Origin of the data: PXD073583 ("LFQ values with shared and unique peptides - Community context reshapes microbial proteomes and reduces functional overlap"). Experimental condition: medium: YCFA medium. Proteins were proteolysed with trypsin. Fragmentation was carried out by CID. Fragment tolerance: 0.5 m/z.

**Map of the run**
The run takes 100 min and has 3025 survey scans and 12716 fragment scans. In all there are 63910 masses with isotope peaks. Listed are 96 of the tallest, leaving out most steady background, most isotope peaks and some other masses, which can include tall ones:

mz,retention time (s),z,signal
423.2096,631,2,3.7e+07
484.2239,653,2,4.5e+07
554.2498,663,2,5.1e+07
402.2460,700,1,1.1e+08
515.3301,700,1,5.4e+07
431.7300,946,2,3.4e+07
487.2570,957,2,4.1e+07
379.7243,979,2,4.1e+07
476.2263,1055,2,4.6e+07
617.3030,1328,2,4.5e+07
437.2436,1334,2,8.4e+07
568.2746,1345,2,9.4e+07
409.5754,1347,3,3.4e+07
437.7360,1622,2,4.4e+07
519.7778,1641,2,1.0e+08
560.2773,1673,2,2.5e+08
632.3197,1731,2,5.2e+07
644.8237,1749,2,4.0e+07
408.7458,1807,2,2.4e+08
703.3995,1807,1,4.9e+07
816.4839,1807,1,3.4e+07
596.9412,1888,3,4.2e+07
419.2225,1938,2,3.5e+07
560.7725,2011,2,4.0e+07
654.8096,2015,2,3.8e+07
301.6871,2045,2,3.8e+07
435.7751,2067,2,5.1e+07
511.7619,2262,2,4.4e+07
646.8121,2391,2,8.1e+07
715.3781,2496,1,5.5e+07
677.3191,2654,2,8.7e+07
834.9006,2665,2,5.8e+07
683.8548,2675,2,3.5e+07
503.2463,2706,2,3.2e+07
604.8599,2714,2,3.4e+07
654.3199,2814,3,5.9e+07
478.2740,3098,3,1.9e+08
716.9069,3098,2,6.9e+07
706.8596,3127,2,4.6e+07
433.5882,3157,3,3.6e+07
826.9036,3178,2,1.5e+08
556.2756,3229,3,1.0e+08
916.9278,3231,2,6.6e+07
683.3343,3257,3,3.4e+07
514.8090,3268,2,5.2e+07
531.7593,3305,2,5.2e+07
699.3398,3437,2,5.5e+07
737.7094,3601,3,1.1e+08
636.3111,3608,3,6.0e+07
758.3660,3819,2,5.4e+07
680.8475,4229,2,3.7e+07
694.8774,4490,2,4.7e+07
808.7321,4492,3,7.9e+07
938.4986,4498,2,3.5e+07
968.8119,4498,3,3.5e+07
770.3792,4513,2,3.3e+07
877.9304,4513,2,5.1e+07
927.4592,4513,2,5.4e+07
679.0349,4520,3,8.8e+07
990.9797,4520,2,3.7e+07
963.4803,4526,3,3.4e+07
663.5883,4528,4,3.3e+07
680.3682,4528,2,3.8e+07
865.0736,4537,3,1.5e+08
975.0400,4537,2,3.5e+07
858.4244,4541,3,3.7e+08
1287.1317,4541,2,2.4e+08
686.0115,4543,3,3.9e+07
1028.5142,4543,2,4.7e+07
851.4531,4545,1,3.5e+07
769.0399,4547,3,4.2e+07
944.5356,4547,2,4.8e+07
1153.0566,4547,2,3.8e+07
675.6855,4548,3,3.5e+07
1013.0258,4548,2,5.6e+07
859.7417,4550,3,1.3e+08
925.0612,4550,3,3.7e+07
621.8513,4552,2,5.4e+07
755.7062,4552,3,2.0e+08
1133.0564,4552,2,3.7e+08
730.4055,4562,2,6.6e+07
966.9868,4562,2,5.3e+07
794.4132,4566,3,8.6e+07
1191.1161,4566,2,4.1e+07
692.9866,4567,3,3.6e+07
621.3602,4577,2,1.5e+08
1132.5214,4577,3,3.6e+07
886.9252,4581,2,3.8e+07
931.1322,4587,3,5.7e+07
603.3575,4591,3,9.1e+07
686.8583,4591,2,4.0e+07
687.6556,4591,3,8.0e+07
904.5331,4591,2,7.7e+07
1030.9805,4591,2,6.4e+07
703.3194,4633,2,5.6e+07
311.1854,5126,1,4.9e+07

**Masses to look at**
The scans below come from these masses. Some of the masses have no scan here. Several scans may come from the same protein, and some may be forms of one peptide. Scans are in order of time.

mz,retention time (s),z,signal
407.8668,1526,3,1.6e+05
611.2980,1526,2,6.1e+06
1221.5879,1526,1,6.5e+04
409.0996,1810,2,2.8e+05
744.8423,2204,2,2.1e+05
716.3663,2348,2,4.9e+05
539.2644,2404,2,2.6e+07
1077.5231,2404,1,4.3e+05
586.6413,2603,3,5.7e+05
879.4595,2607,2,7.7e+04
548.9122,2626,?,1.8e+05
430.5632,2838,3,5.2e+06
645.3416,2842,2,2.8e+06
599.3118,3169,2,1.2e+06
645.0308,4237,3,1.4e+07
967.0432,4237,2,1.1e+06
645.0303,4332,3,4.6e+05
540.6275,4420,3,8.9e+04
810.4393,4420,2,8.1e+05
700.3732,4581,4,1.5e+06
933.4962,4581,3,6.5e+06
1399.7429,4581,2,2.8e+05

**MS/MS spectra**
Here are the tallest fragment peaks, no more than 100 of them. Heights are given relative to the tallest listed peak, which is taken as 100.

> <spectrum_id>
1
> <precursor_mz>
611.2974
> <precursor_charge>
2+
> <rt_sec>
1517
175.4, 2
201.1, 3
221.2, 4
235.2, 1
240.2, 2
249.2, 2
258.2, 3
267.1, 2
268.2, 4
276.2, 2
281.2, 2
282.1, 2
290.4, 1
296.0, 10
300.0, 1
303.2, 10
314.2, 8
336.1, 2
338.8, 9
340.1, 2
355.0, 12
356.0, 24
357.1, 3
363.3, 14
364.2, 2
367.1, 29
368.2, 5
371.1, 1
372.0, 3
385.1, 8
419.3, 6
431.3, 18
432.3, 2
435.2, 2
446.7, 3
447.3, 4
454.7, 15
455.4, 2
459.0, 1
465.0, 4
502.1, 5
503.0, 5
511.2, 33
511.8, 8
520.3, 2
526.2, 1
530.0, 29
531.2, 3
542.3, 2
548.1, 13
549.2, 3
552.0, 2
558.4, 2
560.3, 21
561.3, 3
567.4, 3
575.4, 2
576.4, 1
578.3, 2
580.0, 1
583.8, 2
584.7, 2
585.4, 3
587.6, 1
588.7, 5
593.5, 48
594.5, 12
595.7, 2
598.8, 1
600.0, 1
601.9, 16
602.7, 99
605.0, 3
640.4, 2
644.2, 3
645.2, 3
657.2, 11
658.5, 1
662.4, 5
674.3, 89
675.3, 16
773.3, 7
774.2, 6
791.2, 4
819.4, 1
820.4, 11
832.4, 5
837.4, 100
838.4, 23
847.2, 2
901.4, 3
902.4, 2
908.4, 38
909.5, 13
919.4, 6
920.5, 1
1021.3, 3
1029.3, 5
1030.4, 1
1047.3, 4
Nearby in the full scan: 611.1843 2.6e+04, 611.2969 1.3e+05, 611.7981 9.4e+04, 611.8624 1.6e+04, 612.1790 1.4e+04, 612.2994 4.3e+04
Matched peaks: y2 +QR (303.2), y3 +Q (431.3), y4 +E (560.3), y5 +N (674.3), y6 +Y (837.4), y6^2 (419.3), y7 +A (908.4), y7^2 (454.7), y8^2 +L (511.2), b2 +EA (201.1), b3 +L (314.2), b4 +A (385.1), b6 +YN (662.4), b8 +EQ (919.4), y5-NH3 (657.2), y6-NH3 (820.4), b4-H2O (367.1), b6-NH3 (645.2), b7-H2O (773.3), b8-H2O (901.4), a5 (520.3), precursor-H2O^2 (602.7), y3 isotope (432.3), y4 isotope (561.3), y5 isotope (675.3), y6 isotope (838.4), y7 isotope (909.5), b8 isotope (920.5)
Possible sequences: {"EALAYNEQQR": "99%"}
From: Leucyl aminopeptidase (Aminopeptidase T) (SAMN02745229_00281, A0A1M5QEV9, Butyrivibrio fibrisolvens)

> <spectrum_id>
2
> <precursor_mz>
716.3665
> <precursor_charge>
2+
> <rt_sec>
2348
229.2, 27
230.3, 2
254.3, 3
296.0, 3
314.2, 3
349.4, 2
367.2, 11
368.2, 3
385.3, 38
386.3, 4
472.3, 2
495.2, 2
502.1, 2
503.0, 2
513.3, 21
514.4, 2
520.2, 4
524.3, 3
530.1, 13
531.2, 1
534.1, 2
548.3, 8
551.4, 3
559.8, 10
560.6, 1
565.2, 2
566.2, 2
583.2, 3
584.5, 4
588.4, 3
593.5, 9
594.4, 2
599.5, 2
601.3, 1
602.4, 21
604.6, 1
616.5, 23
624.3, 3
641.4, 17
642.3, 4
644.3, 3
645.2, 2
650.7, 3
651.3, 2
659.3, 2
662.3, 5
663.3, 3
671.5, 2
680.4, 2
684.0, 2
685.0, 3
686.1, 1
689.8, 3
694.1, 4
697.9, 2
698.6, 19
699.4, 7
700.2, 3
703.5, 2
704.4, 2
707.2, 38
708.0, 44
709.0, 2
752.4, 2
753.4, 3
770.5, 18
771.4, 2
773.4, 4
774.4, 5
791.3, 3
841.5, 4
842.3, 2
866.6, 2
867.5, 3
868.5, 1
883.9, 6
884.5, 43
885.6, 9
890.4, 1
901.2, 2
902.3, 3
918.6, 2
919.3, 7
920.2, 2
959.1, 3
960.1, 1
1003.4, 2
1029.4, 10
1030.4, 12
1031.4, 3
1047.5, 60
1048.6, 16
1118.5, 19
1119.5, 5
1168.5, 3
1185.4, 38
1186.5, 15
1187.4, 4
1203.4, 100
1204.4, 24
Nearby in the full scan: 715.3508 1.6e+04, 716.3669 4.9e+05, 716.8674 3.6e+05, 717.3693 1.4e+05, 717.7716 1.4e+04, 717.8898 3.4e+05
Against scan 1, the neutral mass is about 210.14 Da heavier. Recurring here: that scan's b3, b6 and b8. Moved by the same mass: that scan's y2 to 513.3 (y4 here), y3 to 641.4 (y5 here), y4 to 770.5 (y6 here), y5 to 884.5 (y7 here), y7 to 1118.5 (y9 here).
Matched peaks: y2 +PL (229.2), y4 +QR (513.3), y5 +Q (641.4), y6 +E (770.5), y7 +N (884.5), y9 +AY (1118.5), y9^2 (559.8), y10^2 +L (616.5), b3 +EAL (314.2), b5 +AY (548.3), b6 +N (662.3), b7 +E (791.3), b8 +Q (919.3), b10 +QR (1203.4), b10^2 (602.4), y4-H2O (495.2), y5-NH3 (624.3), y6-NH3 (753.4), y7-NH3 (867.5), b5-H2O (530.1), b6-H2O (644.3), b7-H2O (773.4), b7-NH3 (774.4), b8-NH3 (902.3), b10-H2O (1185.4), a5 (520.2), b4-H2O or y3-H2O (367.2), y3 or b4 (385.3), b9-H2O or y8-H2O (1029.4), b9-NH3 or y8-NH3 (1030.4), y8 or b9 (1047.5), precursor-H2O^2 (707.2), y4 isotope (514.4), b5-H2O isotope (531.2), y5 isotope (642.3), b6 isotope (663.3), y6 isotope (771.4), y7-NH3 isotope (868.5), y7 isotope (885.6), b8 isotope (920.2), y9 isotope (1119.5), b10-H2O isotope (1186.5), b10 isotope (1204.4)
Possible sequences: {"EALAYNEQQRPL": "99%"}
From: Leucyl aminopeptidase (Aminopeptidase T) (SAMN02745229_00281, A0A1M5QEV9, Butyrivibrio fibrisolvens)

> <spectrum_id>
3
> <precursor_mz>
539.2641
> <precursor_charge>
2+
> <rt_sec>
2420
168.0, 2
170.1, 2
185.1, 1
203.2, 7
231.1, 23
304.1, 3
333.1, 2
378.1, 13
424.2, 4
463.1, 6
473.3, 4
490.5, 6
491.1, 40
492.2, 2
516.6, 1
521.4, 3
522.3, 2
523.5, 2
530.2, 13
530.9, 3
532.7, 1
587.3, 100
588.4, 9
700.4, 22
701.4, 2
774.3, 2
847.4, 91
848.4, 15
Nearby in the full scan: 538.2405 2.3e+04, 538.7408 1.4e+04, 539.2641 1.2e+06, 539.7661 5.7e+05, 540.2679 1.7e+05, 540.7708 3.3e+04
Matched peaks: y2 +ER (304.1), y4 +GE (490.5), y5 +P (587.3), y6 +L (700.4), y7 +F (847.4), y7^2 (424.2), b2 +TE (231.1), b3 +F (378.1), b4 +L (491.1), b7 +PGE (774.3), a2 (203.2), a4 (463.1), precursor-H2O^2 (530.2), b4 isotope (492.2), y6 isotope (701.4), y7 isotope (848.4)
Possible sequences: {"TEFLPGEER": "99%"}
From: Leucyl aminopeptidase (Aminopeptidase T) (SAMN02745229_00281, A0A1M5QEV9, Butyrivibrio fibrisolvens)

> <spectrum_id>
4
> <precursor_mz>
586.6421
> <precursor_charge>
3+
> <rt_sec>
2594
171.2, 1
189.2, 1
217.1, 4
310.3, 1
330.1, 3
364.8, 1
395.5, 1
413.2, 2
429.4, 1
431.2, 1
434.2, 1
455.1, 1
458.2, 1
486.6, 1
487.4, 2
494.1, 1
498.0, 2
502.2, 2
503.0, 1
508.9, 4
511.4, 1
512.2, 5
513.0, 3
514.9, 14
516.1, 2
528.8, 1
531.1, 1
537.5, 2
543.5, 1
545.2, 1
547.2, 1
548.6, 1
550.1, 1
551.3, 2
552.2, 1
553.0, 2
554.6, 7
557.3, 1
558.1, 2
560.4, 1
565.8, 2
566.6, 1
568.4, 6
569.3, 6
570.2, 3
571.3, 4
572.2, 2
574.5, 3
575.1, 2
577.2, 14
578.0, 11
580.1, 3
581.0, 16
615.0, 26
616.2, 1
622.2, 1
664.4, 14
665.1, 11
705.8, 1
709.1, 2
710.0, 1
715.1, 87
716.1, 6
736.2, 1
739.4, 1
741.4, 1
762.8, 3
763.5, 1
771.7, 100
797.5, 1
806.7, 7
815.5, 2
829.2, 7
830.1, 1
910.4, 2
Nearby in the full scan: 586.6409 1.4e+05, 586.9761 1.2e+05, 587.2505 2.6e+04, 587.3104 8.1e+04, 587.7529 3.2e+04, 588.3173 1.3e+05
Matched peaks: y8^2 (498.0), y9^2 +F (571.3), y11^2 +VS (664.4), y12^2 +T (715.1), y13^2 +I (771.7), y13^3 (514.9), y14^2 +D (829.2), b2 +TD (217.1), b3 +I (330.1), b14^2 (806.7), b5-H2O (512.2), a5 (502.2), y10^2 or y5 (615.0)
Possible sequences: {"TDITVSFHELKNPEK": "99%"}
From: Leucyl aminopeptidase (Aminopeptidase T) (SAMN02745229_00281, A0A1M5QEV9, Butyrivibrio fibrisolvens)

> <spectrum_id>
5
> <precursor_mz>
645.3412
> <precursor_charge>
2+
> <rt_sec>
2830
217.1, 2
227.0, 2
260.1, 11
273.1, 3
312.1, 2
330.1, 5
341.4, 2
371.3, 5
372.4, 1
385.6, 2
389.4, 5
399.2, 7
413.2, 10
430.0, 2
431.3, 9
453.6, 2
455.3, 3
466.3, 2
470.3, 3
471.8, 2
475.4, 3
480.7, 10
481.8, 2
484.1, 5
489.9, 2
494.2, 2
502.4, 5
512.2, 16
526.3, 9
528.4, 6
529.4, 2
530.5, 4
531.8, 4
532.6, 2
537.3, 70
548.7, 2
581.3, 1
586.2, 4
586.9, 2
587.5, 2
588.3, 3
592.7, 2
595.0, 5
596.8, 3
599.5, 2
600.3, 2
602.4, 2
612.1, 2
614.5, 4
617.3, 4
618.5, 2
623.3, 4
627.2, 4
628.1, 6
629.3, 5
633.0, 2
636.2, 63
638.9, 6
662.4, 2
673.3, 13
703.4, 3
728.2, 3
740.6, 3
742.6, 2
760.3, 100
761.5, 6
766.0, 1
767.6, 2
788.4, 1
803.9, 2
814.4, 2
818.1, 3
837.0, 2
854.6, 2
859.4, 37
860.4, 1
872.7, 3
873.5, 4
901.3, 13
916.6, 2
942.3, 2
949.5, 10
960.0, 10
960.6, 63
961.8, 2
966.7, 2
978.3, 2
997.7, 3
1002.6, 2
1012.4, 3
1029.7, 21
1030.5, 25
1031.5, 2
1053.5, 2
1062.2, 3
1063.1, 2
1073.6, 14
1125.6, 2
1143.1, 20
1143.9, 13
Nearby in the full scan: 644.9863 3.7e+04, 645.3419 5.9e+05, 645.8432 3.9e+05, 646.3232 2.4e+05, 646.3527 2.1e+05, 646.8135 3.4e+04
Compared with scan 4, the neutral mass is about 468.24 Da lighter. The peaks in common include scan 4's b2 and b3. Moved by the same mass, divided by the ion's charge: scan 4's y12^2 to 480.7 (y8^2 here), y13^2 to 537.3 (y9^2 here).
Matched peaks: y2 +LK (260.1), y3 +E (389.4), y4 +H (526.3), y5 +F (673.3), y6 +S (760.3), y7 +V (859.4), y8 +T (960.6), y8^2 (480.7), y9 +I (1073.6), y9^2 (537.3), b2 +TD (217.1), b3 +I (330.1), b4 +T (431.3), b6 +VS (617.3), b8 +FH (901.3), b9 +E (1030.5), b3-H2O (312.1), b4-H2O (413.2), b5-H2O (512.2), b9-H2O (1012.4), b10-H2O (1125.6), precursor-H2O^2 (636.2), b6 isotope (618.5), y7 isotope (860.4), b9 isotope (1031.5)
Possible sequences: {"TDITVSFHELK": "99%"}
From: Leucyl aminopeptidase (Aminopeptidase T) (SAMN02745229_00281, A0A1M5QEV9, Butyrivibrio fibrisolvens)

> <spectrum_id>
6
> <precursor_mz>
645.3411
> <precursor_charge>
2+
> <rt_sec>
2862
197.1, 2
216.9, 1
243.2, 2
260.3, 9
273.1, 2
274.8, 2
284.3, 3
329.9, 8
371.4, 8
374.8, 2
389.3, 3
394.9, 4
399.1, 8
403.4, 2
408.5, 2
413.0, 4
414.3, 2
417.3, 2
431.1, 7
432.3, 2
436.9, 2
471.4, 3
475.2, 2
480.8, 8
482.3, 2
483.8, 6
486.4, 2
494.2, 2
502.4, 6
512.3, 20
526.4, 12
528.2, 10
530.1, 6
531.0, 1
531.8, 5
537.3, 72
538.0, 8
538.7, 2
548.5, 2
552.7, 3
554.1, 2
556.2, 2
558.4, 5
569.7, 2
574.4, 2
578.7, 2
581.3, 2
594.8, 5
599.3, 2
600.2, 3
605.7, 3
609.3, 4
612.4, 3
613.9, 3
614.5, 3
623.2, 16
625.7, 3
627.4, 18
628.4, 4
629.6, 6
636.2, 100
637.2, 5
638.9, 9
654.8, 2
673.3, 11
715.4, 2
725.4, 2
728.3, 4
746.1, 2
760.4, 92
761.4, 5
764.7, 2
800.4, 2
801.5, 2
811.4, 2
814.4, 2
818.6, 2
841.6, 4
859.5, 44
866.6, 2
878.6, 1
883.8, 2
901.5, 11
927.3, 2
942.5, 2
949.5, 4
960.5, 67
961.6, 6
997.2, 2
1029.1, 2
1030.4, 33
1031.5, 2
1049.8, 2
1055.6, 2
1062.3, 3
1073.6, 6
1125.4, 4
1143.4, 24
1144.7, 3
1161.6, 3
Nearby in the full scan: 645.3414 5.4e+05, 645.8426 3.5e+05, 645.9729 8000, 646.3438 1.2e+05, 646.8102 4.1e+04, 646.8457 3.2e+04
The same precursor as scan 5. The peaks in common include that scan's y3, y4, y5, y6, y7, y8, y9 and y9^2.
Matched peaks: y2 +LK (260.3), y3 +E (389.3), y4 +H (526.4), y5 +F (673.3), y6 +S (760.4), y7 +V (859.5), y8 +T (960.5), y9 +I (1073.6), y9^2 (537.3), b3 +TDI (329.9), b4 +T (431.1), b8 (901.5), b9 +E (1030.4), b10 +L (1143.4), y2-NH3 (243.2), y7-H2O (841.6), y9-H2O (1055.6), y9-H2O^2 (528.2), b5-H2O (512.3), b10-H2O (1125.4), precursor-H2O^2 (636.2), y6 isotope (761.4), y8 isotope (961.6), b9 isotope (1031.5)
Possible sequences: {"TDITVSFHELK": "99%"}
From: Leucyl aminopeptidase (Aminopeptidase T) (SAMN02745229_00281, A0A1M5QEV9, Butyrivibrio fibrisolvens)

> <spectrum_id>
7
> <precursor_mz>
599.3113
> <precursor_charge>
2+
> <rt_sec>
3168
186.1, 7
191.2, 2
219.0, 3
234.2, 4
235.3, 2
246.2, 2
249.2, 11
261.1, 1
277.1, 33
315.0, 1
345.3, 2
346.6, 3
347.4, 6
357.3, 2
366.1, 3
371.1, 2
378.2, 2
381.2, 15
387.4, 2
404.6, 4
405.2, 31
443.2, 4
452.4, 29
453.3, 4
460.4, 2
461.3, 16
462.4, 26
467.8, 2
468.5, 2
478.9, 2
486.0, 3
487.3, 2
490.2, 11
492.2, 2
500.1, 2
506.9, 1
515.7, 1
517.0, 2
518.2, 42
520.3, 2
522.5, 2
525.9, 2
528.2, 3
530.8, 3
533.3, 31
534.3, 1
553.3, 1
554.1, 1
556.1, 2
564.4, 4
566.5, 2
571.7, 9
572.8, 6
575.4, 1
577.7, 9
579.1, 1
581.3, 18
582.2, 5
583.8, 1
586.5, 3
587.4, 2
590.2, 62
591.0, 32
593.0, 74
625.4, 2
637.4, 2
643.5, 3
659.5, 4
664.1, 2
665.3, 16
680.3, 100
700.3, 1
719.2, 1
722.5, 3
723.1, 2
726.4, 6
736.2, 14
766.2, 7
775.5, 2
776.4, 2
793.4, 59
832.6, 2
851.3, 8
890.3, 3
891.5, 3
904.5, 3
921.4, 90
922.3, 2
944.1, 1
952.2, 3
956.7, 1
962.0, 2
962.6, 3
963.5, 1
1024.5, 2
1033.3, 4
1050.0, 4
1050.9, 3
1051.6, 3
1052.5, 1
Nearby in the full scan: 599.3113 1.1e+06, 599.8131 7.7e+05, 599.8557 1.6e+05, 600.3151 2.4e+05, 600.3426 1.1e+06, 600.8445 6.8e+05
Matched peaks: y4 (462.4), y5 +A (533.3), y6 +F (680.3), y7 +I (793.4), y8 +Q (921.4), y8^2 (461.3), b2 +FE (277.1), b3 +Q (405.2), b4 +I (518.2), b5 +F (665.3), b6 +A (736.2), b7 +D (851.3), b9 +TV (1051.6), y7-H2O (775.5), y8-NH3 (904.5), y8-H2O^2 (452.4), a2 (249.2), a4 (490.2), precursor-H2O^2 (590.2), y5 isotope (534.3), y8 isotope (922.3), b9 isotope (1052.5)
Possible sequences: {"FEQIFADTVK": "99%"}
From: Leucyl aminopeptidase (Aminopeptidase T) (SAMN02745229_00281, A0A1M5QEV9, Butyrivibrio fibrisolvens)

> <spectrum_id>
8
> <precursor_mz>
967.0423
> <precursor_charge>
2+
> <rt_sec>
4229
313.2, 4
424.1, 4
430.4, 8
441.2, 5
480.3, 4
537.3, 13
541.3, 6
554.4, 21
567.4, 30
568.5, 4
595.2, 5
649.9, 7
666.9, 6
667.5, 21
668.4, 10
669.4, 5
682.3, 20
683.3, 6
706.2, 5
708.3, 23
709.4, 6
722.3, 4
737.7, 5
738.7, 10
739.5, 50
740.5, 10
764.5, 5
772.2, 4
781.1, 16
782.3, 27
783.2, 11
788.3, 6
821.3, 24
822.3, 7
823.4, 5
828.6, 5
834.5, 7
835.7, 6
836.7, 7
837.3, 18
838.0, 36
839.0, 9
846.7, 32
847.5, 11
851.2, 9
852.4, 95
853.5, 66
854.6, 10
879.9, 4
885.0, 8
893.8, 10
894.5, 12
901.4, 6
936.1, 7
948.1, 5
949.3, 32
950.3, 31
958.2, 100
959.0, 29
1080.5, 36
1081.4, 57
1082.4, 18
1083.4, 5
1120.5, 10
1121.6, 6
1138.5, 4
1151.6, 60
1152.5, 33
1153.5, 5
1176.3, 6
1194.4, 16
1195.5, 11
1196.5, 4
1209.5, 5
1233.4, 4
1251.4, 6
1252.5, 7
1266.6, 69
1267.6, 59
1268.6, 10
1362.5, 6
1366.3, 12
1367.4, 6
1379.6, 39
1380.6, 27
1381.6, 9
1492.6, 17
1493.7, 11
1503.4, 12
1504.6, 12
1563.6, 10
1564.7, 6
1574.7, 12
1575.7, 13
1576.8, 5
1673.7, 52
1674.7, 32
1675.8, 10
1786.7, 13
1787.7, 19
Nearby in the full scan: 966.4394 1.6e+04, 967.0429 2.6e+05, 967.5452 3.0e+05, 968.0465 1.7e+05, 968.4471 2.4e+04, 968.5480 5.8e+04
Matched peaks: y4 (430.4), y5 +H (567.4), y6 +D (682.3), y7 +G (739.5), y8 +L (852.4), y10 +LD (1080.5), y11 +A (1151.6), y12 +D (1266.6), y13 +I (1379.6), y14 +L (1492.6), y15 +A (1563.6), y16^2 +Q (846.7), b4 (441.2), b5 +L (554.4), b6 +I (667.5), b7 +D (782.3), b10 +ALD (1081.4), b11 +L (1194.4), b12 +G (1251.4), b15 +DHA (1574.7), b16 +V (1673.7), b17 +I (1786.7), y7-NH3 (722.3), y8-H2O (834.5), b4-NH3 (424.1), b5-NH3 (537.3), b7-H2O (764.5), b16^2 or y16-H2O^2 (837.3), precursor-H2O^2 (958.2), y5 isotope (568.5), b6 isotope (668.4), y6 isotope (683.3), y7 isotope (740.5), b7 isotope (783.2), b10 isotope (1082.4), y11 isotope (1152.5), b11 isotope (1195.5), y12 isotope (1267.6), y13 isotope (1380.6), y14 isotope (1493.7), y15 isotope (1564.7), b15 isotope (1575.7), b16 isotope (1674.7)
Possible sequences: {"IQQALIDALDLGDHAVIK": "99%"}
From: Leucyl aminopeptidase (Aminopeptidase T) (SAMN02745229_00281, A0A1M5QEV9, Butyrivibrio fibrisolvens)

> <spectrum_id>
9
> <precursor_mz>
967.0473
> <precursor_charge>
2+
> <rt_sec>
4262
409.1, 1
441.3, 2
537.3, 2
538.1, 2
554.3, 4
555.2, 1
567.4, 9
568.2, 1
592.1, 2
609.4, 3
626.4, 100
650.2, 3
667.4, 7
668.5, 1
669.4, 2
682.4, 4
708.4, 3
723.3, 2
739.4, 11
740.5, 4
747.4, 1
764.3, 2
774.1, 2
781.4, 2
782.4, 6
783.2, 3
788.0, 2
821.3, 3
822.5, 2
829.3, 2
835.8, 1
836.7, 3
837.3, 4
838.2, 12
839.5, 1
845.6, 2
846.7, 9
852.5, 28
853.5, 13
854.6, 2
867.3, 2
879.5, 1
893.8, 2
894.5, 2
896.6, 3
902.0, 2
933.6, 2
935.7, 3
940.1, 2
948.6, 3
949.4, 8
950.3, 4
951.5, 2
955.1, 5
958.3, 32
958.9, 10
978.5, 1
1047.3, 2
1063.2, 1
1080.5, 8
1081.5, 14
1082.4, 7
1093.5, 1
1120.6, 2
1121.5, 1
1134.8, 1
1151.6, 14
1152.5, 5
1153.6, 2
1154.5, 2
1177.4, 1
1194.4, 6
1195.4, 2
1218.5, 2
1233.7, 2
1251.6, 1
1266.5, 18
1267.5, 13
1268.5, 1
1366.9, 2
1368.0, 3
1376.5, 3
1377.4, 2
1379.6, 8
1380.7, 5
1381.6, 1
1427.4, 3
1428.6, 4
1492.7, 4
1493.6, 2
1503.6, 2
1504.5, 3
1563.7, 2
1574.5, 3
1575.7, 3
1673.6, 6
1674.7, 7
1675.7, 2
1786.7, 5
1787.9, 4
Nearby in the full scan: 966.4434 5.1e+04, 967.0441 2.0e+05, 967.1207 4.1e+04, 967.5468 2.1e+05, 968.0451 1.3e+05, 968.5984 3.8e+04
Same precursor as scan 8. Shared peaks include scan 8's y7, y8, y10, y11, y12, y13, y14 and y16^2.
Matched peaks: y5 (567.4), y6 +D (682.4), y7 +G (739.4), y8 +L (852.5), y10 +LD (1080.5), y11 +A (1151.6), y12 +D (1266.5), y13 +I (1379.6), y14 +L (1492.7), y16^2 +QA (846.7), b5 (554.3), b6 +I (667.4), b7 +D (782.4), b10 +ALD (1081.5), b11 +L (1194.4), b5-NH3 (537.3), b6-NH3 (650.2), b9-H2O (948.6), b9-NH3 or y9-H2O (949.4), precursor-H2O^2 (958.3), precursor-NH3^2 (958.9), b5 isotope (555.2), y5 isotope (568.2), b6 isotope (668.5), y7 isotope (740.5), b7 isotope (783.2), b10 isotope (1082.4), y11 isotope (1152.5), b11 isotope (1195.4), y12 isotope (1267.5), y13 isotope (1380.7), y14 isotope (1493.6)
Possible sequences: {"IQQALIDALDLGDHAVIK": "90%"}
From: Leucyl aminopeptidase (Aminopeptidase T) (SAMN02745229_00281, A0A1M5QEV9, Butyrivibrio fibrisolvens)

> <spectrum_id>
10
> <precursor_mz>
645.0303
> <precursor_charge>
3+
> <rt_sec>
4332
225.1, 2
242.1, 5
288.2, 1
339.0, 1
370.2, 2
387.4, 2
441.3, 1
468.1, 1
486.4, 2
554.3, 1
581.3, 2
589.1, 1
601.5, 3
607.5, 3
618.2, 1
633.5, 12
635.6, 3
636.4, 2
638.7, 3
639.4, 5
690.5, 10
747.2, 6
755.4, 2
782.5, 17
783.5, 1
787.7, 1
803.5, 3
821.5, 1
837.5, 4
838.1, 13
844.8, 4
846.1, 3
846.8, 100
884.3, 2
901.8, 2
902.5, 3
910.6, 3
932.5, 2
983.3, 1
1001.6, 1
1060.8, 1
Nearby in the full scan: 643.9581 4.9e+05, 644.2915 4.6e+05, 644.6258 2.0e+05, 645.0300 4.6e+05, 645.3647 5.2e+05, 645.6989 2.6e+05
Matched peaks: y12^2 (633.5), y13^2 +I (690.5), y14^2 +L (747.2), y16^2 +QA (846.8), y17^2 +Q (910.6), y17^3 (607.5), b2 +IQ (242.1), b3 +Q (370.2), y15^2 or b7 (782.5)
Possible sequences: {"IQQALIDALDLGDHAVIK": "99%"}
From: Leucyl aminopeptidase (Aminopeptidase T) (SAMN02745229_00281, A0A1M5QEV9, Butyrivibrio fibrisolvens)

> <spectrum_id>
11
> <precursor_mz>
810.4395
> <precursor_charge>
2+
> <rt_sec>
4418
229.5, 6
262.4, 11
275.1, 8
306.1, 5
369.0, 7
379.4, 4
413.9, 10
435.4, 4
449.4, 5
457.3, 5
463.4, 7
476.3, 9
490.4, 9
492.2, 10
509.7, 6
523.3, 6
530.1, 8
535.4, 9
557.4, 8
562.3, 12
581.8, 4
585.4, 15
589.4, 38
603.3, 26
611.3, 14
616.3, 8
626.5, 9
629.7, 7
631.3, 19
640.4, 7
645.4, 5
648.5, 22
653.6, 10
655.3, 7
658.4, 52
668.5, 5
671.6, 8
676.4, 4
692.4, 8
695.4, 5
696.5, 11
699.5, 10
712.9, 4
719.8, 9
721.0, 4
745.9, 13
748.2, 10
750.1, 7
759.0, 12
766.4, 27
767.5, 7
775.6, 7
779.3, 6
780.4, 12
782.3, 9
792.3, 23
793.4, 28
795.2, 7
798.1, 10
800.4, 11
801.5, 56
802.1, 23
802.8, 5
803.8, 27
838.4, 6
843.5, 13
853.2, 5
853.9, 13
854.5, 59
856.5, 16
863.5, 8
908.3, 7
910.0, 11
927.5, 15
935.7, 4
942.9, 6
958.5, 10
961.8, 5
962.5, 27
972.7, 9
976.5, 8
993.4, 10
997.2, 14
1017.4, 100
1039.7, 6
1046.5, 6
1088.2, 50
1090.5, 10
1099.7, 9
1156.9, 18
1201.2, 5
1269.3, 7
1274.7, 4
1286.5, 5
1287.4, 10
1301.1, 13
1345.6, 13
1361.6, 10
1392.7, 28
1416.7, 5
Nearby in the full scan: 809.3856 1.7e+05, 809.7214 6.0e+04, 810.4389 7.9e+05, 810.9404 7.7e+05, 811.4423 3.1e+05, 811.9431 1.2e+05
Matched peaks: y6 (658.4), y8 +PV (854.5), y9 +Y (1017.4), y10 +A (1088.2), b3 +SFA (306.1), b6 +IIA (603.3), b7 +Y (766.4), b8 +P (863.5), b9 +V (962.5), y6-H2O (640.4), b6-H2O (585.4), precursor-H2O^2 (801.5), b7 isotope (767.5)
Possible sequences: {"SFAIIAYPVPEIGDK": "99%"}
From: Leucyl aminopeptidase (Aminopeptidase T) (SAMN02745229_00281, A0A1M5QEV9, Butyrivibrio fibrisolvens)

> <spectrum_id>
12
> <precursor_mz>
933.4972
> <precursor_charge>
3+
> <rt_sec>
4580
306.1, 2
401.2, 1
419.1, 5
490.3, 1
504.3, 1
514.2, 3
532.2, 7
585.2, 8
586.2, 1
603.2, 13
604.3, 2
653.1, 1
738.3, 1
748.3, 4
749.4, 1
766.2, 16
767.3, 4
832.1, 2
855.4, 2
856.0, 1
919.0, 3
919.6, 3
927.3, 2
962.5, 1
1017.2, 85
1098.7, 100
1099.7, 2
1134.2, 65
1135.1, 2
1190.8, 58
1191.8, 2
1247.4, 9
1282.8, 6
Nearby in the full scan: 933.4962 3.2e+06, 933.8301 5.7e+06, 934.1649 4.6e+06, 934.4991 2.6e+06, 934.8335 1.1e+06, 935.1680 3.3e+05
Against scan 11, the neutral mass is about 1178.61 Da heavier. Recurring here: that scan's b3, b6 and b7.
Matched peaks: y16^2 (919.0), y18^2 +PV (1017.2), y19^2 +Y (1098.7), y20^2 +A (1134.2), y21^2 +I (1190.8), y22^2 +I (1247.4), y23^2 +A (1282.8), y23^3 (855.4), b3 +SFA (306.1), b4 +I (419.1), b5 +I (532.2), b6 +A (603.2), b7 +Y (766.2), b5-H2O (514.2), b6-H2O (585.2), b7-H2O (748.3), b6-H2O isotope (586.2), b6 isotope (604.3), b7-H2O isotope (749.4), b7 isotope (767.3)
Possible sequences: {"SFAIIAYPVPEIGDKFEQIFADTVK": "90%"}
From: Leucyl aminopeptidase (Aminopeptidase T) (SAMN02745229_00281, A0A1M5QEV9, Butyrivibrio fibrisolvens)

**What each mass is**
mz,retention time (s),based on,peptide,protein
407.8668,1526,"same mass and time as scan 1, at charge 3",EALAYNEQQR,Leucyl aminopeptidase (Aminopeptidase T) (A0A1M5QEV9)
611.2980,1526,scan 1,EALAYNEQQR,Leucyl aminopeptidase (Aminopeptidase T) (A0A1M5QEV9)
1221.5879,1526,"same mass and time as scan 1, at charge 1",EALAYNEQQR,Leucyl aminopeptidase (Aminopeptidase T) (A0A1M5QEV9)
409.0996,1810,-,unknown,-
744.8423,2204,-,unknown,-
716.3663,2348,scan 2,EALAYNEQQRPL,Leucyl aminopeptidase (Aminopeptidase T) (A0A1M5QEV9)
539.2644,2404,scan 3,TEFLPGEER,Leucyl aminopeptidase (Aminopeptidase T) (A0A1M5QEV9)
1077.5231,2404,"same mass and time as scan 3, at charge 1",TEFLPGEER,Leucyl aminopeptidase (Aminopeptidase T) (A0A1M5QEV9)
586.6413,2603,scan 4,TDITVSFHELKNPEK,Leucyl aminopeptidase (Aminopeptidase T) (A0A1M5QEV9)
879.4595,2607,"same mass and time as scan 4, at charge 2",TDITVSFHELKNPEK,Leucyl aminopeptidase (Aminopeptidase T) (A0A1M5QEV9)
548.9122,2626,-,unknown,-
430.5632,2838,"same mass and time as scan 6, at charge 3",TDITVSFHELK,Leucyl aminopeptidase (Aminopeptidase T) (A0A1M5QEV9)
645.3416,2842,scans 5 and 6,TDITVSFHELK,Leucyl aminopeptidase (Aminopeptidase T) (A0A1M5QEV9)
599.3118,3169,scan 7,FEQIFADTVK,Leucyl aminopeptidase (Aminopeptidase T) (A0A1M5QEV9)
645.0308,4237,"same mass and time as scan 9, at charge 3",IQQALIDALDLGDHAVIK,Leucyl aminopeptidase (Aminopeptidase T) (A0A1M5QEV9)
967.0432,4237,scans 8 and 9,IQQALIDALDLGDHAVIK,Leucyl aminopeptidase (Aminopeptidase T) (A0A1M5QEV9)
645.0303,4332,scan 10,IQQALIDALDLGDHAVIK,Leucyl aminopeptidase (Aminopeptidase T) (A0A1M5QEV9)
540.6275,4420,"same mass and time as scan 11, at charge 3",SFAIIAYPVPEIGDK,Leucyl aminopeptidase (Aminopeptidase T) (A0A1M5QEV9)
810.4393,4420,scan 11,SFAIIAYPVPEIGDK,Leucyl aminopeptidase (Aminopeptidase T) (A0A1M5QEV9)
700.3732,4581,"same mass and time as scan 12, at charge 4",SFAIIAYPVPEIGDKFEQIFADTVK,Leucyl aminopeptidase (Aminopeptidase T) (A0A1M5QEV9)
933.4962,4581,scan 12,SFAIIAYPVPEIGDKFEQIFADTVK,Leucyl aminopeptidase (Aminopeptidase T) (A0A1M5QEV9)
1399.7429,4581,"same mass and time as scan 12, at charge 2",SFAIIAYPVPEIGDKFEQIFADTVK,Leucyl aminopeptidase (Aminopeptidase T) (A0A1M5QEV9)

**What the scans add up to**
- Scans 1, 2, 3, 4, 5, 6, 7, 8, 9, 10, 11 and 12: 9 peptides of Leucyl aminopeptidase (Aminopeptidase T) (SAMN02745229_00281, A0A1M5QEV9, Butyrivibrio fibrisolvens). These scans cover residues 344-355, 368-401, 413-430 and 437-451 of its 666 residues.